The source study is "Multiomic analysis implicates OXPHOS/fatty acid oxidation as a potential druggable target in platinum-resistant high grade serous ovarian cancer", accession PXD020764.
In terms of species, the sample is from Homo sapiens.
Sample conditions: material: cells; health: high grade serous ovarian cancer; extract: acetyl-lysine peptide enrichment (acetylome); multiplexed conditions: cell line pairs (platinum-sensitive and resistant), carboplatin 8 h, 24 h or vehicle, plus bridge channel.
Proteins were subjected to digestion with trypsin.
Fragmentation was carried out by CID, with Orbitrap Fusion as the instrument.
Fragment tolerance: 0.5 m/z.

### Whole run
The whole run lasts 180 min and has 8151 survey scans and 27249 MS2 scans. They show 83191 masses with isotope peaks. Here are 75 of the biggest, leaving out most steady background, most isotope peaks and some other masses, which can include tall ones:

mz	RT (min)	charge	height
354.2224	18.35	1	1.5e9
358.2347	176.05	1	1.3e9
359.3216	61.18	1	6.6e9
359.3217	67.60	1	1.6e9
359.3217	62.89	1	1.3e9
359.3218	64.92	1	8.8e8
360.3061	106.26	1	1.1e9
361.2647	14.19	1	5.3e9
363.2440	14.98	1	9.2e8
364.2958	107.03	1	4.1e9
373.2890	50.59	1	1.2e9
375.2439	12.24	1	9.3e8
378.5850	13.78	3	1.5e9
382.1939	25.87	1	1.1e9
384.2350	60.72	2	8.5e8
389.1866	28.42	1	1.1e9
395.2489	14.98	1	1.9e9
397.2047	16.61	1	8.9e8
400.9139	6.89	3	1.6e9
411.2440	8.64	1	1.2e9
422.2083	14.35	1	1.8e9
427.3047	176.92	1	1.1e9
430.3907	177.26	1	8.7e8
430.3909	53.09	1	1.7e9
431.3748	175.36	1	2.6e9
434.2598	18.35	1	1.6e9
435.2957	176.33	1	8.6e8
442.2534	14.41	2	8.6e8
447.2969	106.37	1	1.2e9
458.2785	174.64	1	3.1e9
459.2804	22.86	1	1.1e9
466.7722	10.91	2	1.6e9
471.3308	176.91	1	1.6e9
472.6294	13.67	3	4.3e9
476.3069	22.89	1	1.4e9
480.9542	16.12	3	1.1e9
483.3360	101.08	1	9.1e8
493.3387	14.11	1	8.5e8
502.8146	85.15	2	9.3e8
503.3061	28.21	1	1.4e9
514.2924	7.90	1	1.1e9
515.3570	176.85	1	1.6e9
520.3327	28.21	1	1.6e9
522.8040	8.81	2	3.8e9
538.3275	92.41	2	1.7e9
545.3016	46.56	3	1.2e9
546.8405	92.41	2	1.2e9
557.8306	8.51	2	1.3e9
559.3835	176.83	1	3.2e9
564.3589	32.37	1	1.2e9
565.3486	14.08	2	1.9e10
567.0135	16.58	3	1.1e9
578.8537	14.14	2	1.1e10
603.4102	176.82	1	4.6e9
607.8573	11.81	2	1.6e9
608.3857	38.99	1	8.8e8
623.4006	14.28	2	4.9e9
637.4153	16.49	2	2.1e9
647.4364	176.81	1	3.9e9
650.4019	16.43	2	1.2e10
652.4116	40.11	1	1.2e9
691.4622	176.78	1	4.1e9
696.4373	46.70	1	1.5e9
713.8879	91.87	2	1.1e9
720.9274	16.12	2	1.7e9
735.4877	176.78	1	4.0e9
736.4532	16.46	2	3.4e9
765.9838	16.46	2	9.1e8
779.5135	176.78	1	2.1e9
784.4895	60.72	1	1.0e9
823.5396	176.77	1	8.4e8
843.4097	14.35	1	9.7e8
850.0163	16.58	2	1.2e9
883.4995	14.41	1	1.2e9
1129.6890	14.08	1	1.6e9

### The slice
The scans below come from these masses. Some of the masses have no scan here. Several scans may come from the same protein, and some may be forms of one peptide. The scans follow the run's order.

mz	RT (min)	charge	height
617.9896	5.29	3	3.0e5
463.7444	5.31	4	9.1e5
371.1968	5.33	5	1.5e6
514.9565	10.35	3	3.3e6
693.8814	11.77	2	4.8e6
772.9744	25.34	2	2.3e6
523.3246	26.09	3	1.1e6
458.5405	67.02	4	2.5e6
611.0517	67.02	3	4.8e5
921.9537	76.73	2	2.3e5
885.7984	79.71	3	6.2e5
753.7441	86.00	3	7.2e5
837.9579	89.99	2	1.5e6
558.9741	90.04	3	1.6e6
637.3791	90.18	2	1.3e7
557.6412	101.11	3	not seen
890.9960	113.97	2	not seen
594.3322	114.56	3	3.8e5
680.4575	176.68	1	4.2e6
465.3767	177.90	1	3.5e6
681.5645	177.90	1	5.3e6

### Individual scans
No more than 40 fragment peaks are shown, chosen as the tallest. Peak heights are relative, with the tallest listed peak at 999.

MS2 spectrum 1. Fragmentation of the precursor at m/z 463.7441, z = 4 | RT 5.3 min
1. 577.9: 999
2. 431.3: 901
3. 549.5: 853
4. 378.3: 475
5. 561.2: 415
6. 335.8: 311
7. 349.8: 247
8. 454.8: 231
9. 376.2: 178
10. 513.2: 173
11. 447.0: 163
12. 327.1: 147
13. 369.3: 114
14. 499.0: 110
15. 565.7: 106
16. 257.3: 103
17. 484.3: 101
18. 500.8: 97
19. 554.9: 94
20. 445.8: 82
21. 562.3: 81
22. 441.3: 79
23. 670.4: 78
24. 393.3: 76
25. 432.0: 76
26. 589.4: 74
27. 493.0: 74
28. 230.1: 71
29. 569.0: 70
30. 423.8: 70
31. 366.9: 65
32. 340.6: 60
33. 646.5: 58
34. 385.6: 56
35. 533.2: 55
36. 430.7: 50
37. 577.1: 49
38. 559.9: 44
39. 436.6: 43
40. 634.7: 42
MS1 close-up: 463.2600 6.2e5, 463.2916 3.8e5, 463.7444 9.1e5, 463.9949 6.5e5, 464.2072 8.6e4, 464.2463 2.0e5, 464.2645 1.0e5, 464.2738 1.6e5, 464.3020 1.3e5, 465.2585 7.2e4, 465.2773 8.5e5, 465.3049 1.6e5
Interpreted peaks: 257.3 (y2^2); 349.8 (b4^2); 376.2 (y1); 378.3 (b5^2); 431.3 (y10^3); 500.8 (y7^2); 513.2 (y2); 533.2 (a3); 549.5 (y8^2); 554.9 (b9^2); 561.2 (b3); 562.3 (b3 13C); 577.9 (y9^2); 634.7 (b10^2); 646.5 (y10^2)
Peptide call: (tmt)-HGHHGPGAQC(cam)AHK(tmt)
Probability correct: 99%
From: Dolichyl-diphosphooligosaccharide--protein glycosyltransferase subunit STT3B (STT3B, Q8TCJ2)

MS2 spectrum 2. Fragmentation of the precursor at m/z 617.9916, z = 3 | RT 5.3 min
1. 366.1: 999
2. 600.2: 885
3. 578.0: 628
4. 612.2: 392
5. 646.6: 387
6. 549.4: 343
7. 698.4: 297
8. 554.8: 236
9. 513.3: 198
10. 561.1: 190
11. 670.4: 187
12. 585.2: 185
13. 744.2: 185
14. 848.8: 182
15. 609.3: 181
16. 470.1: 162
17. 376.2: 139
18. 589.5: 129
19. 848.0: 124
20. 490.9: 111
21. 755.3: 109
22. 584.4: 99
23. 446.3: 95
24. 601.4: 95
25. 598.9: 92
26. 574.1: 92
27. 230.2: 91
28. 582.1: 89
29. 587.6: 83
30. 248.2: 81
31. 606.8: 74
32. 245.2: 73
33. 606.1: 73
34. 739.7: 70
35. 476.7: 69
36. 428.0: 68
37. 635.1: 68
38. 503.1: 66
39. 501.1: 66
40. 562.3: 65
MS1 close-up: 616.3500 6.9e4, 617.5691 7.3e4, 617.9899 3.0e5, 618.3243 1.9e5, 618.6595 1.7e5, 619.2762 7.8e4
Same neutral mass as scan 1, at another charge and at about the same time. Shared peaks include scan 1's b9^2, b10^2, y1, y2, y7^2, y8^2, y9^2 and y10^2.
Interpreted peaks: 376.2 (y1); 446.3 (b7-18^2); 490.9 (b8^2); 501.1 (y7^2); 513.3 (y2); 549.4 (y8^2); 554.8 (b9^2); 561.1 (b3); 578.0 (y9^2); 584.4 (y3); 612.2 (parent-18^3); 635.1 (b10^2); 646.6 (y10^2); 670.4 (b11^2); 698.4 (b4); 744.2 (y4); 755.3 (b5)
Peptide call: (tmt)-HGHHGPGAQC(cam)AHK(tmt)
Probability correct: 99%
From: Dolichyl-diphosphooligosaccharide--protein glycosyltransferase subunit STT3B (STT3B, Q8TCJ2)

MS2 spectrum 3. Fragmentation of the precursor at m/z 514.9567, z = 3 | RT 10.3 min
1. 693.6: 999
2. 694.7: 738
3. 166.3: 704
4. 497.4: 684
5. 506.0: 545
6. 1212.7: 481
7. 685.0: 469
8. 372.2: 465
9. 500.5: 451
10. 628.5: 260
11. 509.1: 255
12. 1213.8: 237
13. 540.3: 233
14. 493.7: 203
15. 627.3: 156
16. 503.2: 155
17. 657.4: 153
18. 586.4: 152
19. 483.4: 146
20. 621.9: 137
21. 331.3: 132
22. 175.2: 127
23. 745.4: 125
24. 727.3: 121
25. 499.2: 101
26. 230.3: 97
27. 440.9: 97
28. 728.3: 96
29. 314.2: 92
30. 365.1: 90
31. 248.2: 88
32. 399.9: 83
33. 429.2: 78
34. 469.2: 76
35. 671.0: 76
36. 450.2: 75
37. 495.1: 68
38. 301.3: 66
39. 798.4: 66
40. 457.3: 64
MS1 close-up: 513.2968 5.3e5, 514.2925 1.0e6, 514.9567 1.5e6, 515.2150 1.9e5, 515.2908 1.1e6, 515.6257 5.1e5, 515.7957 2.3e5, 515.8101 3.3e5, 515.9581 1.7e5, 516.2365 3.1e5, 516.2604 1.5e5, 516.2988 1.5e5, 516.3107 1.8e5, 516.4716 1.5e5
Interpreted peaks: 166.3 (y2^2); 175.2 (y1); 301.3 (b1); 314.2 (y2-17 or b5^2); 331.3 (y2); 365.1 (b6^2); 372.2 (b2); 429.2 (y3-17); 440.9 (b7-18^2); 457.3 (b11^3); 469.2 (b3); 509.1 (parent-18^3); 540.3 (b4); 586.4 (y10^2); 621.9 (y11^2); 627.3 (b5 or y5-18); 685.0 (b11^2); 798.4 (y6-17); 1212.7 (b10); 1213.8 (b10 13C)
Peptide call: (tmt)-AAPASTK(ac)QADRR
Probability correct: 99%
From: Nuclear mitotic apparatus protein 1 (NUMA1, Q14980)

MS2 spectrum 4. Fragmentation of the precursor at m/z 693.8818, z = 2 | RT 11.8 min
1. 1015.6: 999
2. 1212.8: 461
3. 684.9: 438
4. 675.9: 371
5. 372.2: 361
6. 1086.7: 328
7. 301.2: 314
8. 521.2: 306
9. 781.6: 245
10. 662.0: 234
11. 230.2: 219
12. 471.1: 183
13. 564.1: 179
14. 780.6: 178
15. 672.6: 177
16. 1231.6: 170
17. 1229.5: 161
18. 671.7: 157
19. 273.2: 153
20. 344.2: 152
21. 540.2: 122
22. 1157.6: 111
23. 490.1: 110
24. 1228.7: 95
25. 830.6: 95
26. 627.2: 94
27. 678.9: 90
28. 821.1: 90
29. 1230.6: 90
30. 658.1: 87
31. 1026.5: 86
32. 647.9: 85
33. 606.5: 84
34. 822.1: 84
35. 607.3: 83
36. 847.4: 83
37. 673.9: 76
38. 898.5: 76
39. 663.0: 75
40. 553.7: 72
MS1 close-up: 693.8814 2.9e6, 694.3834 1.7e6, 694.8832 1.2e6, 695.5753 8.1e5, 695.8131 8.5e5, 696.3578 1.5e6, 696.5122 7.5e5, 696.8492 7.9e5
Compared with scan 3, the neutral mass is about 156.10 Da lighter. Shared peaks include that scan's b1, b2, b4 and b10.
Interpreted peaks: 273.2 (a1 or y2-17); 301.2 (b1); 344.2 (a2); 372.2 (b2); 540.2 (b4); 627.2 (b5); 684.9 (parent-18^2); 847.4 (y7); 898.5 (b7); 1015.6 (y9); 1026.5 (b8); 1086.7 (y10); 1212.8 (b10)
Peptide call: (tmt)-AAPASTK(ac)QADR
Probability correct: 99%
From: Nuclear mitotic apparatus protein 1 (NUMA1, Q14980)

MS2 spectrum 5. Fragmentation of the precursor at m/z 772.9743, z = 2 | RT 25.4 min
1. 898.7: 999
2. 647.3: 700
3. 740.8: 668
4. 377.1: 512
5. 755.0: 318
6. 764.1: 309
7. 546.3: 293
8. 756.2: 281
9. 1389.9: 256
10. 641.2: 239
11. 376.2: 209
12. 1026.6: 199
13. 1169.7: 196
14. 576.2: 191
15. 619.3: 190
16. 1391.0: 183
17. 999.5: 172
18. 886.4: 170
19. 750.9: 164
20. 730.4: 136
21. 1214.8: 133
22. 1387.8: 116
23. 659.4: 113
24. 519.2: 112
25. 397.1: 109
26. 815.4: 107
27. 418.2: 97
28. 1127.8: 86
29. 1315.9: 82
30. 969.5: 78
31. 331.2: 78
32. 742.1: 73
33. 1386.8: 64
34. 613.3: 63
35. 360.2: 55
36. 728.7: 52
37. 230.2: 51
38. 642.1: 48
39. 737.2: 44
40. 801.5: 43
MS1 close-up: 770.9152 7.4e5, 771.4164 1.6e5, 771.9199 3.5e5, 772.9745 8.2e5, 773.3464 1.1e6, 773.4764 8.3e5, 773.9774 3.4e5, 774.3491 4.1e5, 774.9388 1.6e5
Interpreted peaks: 331.2 (b1); 376.2 (y1); 418.2 (b2); 519.2 (b3); 546.3 (y2); 576.2 (b4); 619.3 (a5); 647.3 (b5); 659.4 (y3); 730.4 (y4); 764.1 (parent-18^2); 801.5 (y5); 815.4 (b7); 886.4 (b8); 898.7 (y6); 969.5 (y7); 999.5 (b9); 1026.6 (y8); 1127.8 (y9); 1169.7 (b10); 1214.8 (y10)
Peptide call: (tmt)-TSTGAPAAIK(ac)K(tmt)
Probability correct: 99%
From: Macrophage-capping protein (CAPG, P40121)

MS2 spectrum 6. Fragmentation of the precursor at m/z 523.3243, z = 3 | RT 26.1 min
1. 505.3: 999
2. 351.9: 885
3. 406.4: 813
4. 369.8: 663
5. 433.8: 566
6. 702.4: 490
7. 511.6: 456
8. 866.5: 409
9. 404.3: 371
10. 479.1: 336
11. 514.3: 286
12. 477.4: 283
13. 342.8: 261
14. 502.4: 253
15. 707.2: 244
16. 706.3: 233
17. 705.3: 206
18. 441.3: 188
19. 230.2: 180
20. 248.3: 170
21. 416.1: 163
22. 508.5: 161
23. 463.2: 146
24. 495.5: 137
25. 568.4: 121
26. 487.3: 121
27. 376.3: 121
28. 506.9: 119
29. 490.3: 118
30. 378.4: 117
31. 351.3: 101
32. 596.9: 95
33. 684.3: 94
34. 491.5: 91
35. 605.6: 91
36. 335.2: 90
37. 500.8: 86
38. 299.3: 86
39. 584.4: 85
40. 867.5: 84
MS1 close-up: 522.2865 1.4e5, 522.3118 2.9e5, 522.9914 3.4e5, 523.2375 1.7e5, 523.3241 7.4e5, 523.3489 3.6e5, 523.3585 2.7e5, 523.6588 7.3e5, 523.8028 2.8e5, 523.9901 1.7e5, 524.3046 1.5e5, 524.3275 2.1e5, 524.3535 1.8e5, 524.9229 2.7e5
Interpreted peaks: 351.9 (y4^2); 369.8 (b4^2); 376.3 (y1); 416.1 (y5^2); 433.8 (b5^2); 477.4 (y2); 500.8 (y6^2); 568.4 (b3); 596.9 (b8^2); 702.4 (y4); 866.5 (b5); 867.5 (b5 13C)
Peptide call: (tmt)-LPQK(ac)QPQTK(tmt)
Probability correct: 99%
From: DNA repair protein XRCC1 (XRCC1, P18887)

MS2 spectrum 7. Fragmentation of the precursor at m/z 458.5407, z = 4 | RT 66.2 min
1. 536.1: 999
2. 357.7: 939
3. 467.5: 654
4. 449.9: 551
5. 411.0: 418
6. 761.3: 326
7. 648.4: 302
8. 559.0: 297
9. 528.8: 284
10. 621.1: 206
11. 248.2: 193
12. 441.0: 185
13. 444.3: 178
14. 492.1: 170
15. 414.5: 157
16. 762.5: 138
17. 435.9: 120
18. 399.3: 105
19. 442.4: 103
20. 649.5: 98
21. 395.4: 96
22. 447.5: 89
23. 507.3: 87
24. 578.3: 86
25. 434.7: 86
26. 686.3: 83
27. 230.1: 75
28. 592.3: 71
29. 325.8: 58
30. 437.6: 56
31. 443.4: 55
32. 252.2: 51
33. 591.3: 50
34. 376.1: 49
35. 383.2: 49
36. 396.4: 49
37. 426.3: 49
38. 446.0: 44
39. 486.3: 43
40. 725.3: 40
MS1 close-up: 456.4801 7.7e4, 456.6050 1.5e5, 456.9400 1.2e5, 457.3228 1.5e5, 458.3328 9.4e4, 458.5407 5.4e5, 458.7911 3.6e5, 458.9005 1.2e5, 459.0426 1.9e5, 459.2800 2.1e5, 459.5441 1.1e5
Interpreted peaks: 357.7 (y5^3); 376.1 (y1); 414.5 (y6^3); 426.3 (b2-18); 441.0 (b5-18^2); 444.3 (b2); 449.9 (b5^2); 467.5 (y4^2); 536.1 (y5^2); 591.3 (b3); 621.1 (y6^2); 761.3 (b4); 762.5 (b4 13C)
Peptide call: (tmt)-DVFK(ac)HTVK(tmt)K(tmt)
Probability correct: 90%
From: Olfactory receptor 6C74 (OR6C74, A6NCV1)

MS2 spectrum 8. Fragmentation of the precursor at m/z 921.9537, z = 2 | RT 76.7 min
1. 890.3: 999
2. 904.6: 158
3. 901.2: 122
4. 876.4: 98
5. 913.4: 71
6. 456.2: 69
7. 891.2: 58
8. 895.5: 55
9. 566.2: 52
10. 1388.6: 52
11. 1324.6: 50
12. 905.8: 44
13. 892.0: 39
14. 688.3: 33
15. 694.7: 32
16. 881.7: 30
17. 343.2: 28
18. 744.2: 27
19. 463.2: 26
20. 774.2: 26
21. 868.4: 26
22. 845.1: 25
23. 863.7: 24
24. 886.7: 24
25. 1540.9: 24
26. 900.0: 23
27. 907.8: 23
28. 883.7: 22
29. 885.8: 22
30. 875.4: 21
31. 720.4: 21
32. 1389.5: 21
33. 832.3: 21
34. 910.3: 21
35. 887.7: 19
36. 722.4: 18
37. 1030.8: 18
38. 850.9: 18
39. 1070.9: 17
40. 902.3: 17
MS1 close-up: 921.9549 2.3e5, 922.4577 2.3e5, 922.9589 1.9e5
Interpreted peaks: 720.4 (y6); 832.3 (y7-17)
Peptide call: (tmt)-HFFLYGEFPGDER
Probability correct: 60%
From: DNA repair protein XRCC1 (XRCC1, P18887), if the peptide is right

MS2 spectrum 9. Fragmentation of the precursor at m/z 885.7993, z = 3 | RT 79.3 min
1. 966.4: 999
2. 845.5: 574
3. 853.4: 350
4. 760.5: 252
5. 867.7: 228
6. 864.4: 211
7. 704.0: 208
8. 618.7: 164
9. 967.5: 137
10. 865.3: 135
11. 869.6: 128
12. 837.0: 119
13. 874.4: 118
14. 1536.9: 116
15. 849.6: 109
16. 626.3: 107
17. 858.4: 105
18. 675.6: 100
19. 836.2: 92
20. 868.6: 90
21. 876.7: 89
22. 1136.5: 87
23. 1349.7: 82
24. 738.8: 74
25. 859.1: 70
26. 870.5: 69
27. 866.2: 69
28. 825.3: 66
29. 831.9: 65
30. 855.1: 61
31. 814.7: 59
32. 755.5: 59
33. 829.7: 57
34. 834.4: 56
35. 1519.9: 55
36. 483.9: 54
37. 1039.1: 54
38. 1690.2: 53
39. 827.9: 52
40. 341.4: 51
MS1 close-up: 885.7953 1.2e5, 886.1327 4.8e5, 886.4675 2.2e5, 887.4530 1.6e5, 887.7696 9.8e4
Interpreted peaks: 483.9 (y9^2); 618.7 (b11^2); 626.3 (b4); 675.6 (b12^2); 704.0 (b13^2); 738.8 (y14^2); 760.5 (b14^2); 845.5 (b15^2); 966.4 (y9); 967.5 (y9 13C); 1136.5 (y10); 1349.7 (b12); 1519.9 (b14)
Peptide call: (tmt)-VEPAPAANSLGLGLK(ac)PGQSM(ox)MGSR
Probability correct: 45%
Next best: (tmt)-VEPAPAANSLGLGLK(ac)PGQSMM(ox)GSR (40%)
The site of the modification is ambiguous.
From: Histone-lysine N-methyltransferase 2D (KMT2D, O14686)

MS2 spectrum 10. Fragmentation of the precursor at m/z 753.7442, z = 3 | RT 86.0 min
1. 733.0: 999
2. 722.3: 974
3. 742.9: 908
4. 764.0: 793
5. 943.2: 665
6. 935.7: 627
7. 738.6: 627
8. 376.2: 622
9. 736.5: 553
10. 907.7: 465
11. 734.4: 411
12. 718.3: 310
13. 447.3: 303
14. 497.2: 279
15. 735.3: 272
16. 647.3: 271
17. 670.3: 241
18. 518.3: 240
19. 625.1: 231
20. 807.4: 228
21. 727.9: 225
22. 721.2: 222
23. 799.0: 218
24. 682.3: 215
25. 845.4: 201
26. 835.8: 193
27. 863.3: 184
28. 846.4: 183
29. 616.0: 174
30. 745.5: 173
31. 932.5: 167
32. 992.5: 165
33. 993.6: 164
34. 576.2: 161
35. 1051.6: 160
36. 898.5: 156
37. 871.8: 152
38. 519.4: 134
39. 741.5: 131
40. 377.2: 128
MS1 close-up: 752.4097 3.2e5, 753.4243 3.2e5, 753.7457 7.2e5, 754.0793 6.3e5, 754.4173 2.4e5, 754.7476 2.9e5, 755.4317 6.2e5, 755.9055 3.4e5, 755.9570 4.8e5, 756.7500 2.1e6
Interpreted peaks: 376.2 (y1); 377.2 (y1 13C); 447.3 (y2); 518.3 (y3); 625.1 (b9^2 or y10-18^2); 647.3 (y4); 682.3 (b10^2); 734.4 (y5); 845.4 (b5); 871.8 (b13^2); 992.5 (b6)
Peptide call: (tmt)-K(ac)FNALFAQGNYSEAAK(tmt)
Probability correct: 99%
From: Clathrin heavy chain 1 (CLTC, Q00610)

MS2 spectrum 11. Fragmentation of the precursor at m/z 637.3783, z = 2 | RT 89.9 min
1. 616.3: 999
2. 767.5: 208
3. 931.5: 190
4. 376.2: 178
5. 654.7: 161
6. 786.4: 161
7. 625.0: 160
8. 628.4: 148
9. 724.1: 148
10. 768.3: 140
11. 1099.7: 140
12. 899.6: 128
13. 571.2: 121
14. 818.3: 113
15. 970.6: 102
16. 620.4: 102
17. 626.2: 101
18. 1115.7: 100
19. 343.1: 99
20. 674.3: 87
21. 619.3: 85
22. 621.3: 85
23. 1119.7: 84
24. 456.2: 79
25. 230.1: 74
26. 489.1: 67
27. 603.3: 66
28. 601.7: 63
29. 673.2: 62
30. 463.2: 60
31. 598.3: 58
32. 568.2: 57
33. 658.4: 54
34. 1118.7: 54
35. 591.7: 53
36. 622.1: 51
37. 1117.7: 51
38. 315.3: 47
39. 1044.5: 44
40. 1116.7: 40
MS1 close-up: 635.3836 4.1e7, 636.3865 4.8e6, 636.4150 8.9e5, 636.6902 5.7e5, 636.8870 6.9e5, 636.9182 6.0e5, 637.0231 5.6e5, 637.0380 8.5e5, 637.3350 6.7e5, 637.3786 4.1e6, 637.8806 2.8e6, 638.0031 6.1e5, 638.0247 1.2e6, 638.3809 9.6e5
Interpreted peaks: 315.3 (a1); 343.1 (b1); 456.2 (b2); 598.3 (b3-18); 616.3 (b3); 628.4 (parent-18^2); 658.4 (y6); 673.2 (b4); 786.4 (b5); 818.3 (y7); 899.6 (b6); 931.5 (y8); 970.6 (b7); 1099.7 (b8)
Peptide call: (tmt)-LLC(cam)GLLAER
Probability correct: 99%
From: Macrophage migration inhibitory factor (MIF, P14174)

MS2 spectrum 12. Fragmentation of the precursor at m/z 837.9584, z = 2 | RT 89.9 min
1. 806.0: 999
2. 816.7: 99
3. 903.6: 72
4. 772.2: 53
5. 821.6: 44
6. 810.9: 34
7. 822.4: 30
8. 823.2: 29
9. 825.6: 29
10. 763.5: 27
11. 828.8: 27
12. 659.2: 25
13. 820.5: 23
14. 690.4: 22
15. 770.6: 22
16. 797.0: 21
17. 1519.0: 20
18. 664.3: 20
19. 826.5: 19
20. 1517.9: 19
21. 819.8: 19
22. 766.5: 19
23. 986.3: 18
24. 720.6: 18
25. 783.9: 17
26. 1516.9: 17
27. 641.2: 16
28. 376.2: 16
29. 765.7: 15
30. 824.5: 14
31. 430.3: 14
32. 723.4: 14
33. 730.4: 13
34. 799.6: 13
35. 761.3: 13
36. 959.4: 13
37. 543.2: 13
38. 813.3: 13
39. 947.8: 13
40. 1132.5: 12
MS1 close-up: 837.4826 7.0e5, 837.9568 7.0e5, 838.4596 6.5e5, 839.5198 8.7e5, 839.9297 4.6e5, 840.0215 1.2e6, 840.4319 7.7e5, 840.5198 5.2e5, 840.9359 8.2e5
Interpreted peaks: 664.3 (b4); 763.5 (b5); 825.6 (y7); 826.5 (y7 13C)
Peptide call: (tmt)-LSAYVSYGGLLM(ox)R
Probability correct: 90%
From: DNA-directed RNA polymerases I, II, and III subunit RPABC3 (POLR2H, P52434)

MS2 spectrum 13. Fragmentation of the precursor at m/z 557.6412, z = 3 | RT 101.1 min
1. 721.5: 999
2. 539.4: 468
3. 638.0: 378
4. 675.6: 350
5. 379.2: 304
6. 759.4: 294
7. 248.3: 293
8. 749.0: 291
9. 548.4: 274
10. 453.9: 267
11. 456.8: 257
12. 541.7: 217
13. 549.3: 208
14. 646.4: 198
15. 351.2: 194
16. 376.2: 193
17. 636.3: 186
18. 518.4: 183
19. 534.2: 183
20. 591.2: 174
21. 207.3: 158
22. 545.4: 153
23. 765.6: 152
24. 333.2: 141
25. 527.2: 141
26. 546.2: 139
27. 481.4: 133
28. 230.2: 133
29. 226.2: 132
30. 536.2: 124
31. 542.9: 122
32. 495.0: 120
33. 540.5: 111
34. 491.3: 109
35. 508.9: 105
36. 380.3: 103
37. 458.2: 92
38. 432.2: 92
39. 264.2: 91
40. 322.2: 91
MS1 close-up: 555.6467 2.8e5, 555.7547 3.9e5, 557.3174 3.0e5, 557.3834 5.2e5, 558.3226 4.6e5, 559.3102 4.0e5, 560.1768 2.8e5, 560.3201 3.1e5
Interpreted peaks: 322.2 (y2); 379.2 (y3); 380.3 (y3 13C); 453.9 (b6^2); 456.8 (y7^2); 518.4 (b7^2); 636.3 (y5); 638.0 (b9-18^2); 646.4 (b4); 675.6 (b10^2); 749.0 (b11^2); 759.4 (b5)
Peptide call: (tmt)-FPTAIFESK(ac)GFR
Probability correct: 99%
From: Histone-lysine N-methyltransferase NSD3 (NSD3, Q9BZ95)

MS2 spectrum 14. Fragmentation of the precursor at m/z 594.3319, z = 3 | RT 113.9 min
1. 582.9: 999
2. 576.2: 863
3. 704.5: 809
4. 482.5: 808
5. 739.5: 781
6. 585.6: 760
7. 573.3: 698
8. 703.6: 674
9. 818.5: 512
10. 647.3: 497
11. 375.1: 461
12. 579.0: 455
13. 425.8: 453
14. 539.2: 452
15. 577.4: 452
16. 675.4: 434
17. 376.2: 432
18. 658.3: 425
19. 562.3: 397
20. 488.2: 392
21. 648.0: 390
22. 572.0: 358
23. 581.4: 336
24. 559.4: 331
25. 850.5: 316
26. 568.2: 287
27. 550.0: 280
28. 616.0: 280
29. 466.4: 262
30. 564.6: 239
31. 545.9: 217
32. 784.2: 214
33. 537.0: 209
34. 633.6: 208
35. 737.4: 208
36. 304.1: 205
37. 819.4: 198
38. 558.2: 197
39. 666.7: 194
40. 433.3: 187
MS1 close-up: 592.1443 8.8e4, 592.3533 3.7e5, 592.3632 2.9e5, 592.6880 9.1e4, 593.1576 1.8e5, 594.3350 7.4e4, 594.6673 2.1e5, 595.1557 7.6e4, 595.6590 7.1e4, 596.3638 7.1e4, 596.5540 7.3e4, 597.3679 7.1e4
Against scan 11, this peptide measures about 507.23 Da heavier. Shared peaks include scan 11's y6 and y7. Shifted by that mass: scan 11's b1 to 850.5 (b5 here).
Interpreted peaks: 304.1 (y2); 375.1 (y3); 425.8 (b5^2); 466.4 (y8^2); 482.5 (b6^2); 488.2 (y4); 539.2 (a3); 562.3 (b7^2); 647.3 (b9^2); 658.3 (y6); 737.4 (b4); 739.5 (b11^2); 818.5 (y7); 819.4 (y7 13C); 850.5 (b5)
Peptide call: (tmt)-SYSK(ac)LLC(cam)GLLAER
Probability correct: 99%
From: Macrophage migration inhibitory factor (MIF, P14174)

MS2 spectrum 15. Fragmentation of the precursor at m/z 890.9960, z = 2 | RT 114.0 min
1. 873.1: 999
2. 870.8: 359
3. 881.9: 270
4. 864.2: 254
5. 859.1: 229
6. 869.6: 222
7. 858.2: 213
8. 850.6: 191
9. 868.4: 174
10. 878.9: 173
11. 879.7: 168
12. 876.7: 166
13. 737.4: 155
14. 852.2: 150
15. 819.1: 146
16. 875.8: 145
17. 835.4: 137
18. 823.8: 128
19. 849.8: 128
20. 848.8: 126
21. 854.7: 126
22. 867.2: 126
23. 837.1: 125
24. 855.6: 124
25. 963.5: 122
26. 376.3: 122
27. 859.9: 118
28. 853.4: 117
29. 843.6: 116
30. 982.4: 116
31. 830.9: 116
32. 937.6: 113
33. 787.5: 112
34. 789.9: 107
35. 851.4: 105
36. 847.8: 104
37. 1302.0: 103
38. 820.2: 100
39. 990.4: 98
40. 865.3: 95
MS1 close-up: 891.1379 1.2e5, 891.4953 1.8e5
Interpreted peaks: 737.4 (b4); 850.6 (b5); 881.9 (parent-18^2); 963.5 (b6); 1302.0 (y11)
Peptide call: (tmt)-SYSK(ac)LLC(cam)GLLAER
Probability correct: 90%
From: Macrophage migration inhibitory factor (MIF, P14174)

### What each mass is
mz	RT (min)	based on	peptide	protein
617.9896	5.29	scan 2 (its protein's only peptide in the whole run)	(tmt)-HGHHGPGAQC(cam)AHK(tmt)	STT3B (rests on one peptide)
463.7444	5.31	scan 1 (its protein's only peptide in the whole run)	(tmt)-HGHHGPGAQC(cam)AHK(tmt)	STT3B (rests on one peptide)
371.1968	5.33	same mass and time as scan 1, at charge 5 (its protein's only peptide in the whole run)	(tmt)-HGHHGPGAQC(cam)AHK(tmt)	STT3B (rests on one peptide)
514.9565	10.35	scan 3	(tmt)-AAPASTK(ac)QADRR	NUMA1
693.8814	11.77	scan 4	(tmt)-AAPASTK(ac)QADR	NUMA1
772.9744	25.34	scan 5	(tmt)-TSTGAPAAIK(ac)K(tmt)	CAPG
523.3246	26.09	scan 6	(tmt)-LPQK(ac)QPQTK(tmt)	XRCC1
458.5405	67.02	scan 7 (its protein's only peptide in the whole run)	(tmt)-DVFK(ac)HTVK(tmt)K(tmt)	OR6C74 (rests on one peptide)
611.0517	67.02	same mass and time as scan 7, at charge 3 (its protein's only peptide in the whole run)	(tmt)-DVFK(ac)HTVK(tmt)K(tmt)	OR6C74 (rests on one peptide)
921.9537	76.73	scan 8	(tmt)-HFFLYGEFPGDER (uncertain)	XRCC1, if the peptide is right
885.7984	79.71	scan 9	(tmt)-VEPAPAANSLGLGLK(ac)PGQSM(ox)MGSR (site uncertain)	KMT2D
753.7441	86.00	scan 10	(tmt)-K(ac)FNALFAQGNYSEAAK(tmt)	CLTC
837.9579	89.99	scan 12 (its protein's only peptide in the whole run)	(tmt)-LSAYVSYGGLLM(ox)R	POLR2H (rests on one peptide)
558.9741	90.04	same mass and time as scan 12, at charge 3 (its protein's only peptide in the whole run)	(tmt)-LSAYVSYGGLLM(ox)R	POLR2H (rests on one peptide)
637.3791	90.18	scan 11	(tmt)-LLC(cam)GLLAER	MIF
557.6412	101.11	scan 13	(tmt)-FPTAIFESK(ac)GFR	NSD3
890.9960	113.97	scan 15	(tmt)-SYSK(ac)LLC(cam)GLLAER	MIF
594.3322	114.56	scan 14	(tmt)-SYSK(ac)LLC(cam)GLLAER	MIF
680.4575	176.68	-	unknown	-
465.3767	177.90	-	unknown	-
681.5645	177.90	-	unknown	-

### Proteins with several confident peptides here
- Scans 3 and 4: 2 peptides of Nuclear mitotic apparatus protein 1 (NUMA1, Q14980). These scans cover residues 2034-2045 of its 2115 residues.
- Scans 11, 14 and 15: 2 peptides of Macrophage migration inhibitory factor (MIF, P14174). These scans cover residues 75-87 of its 115 residues.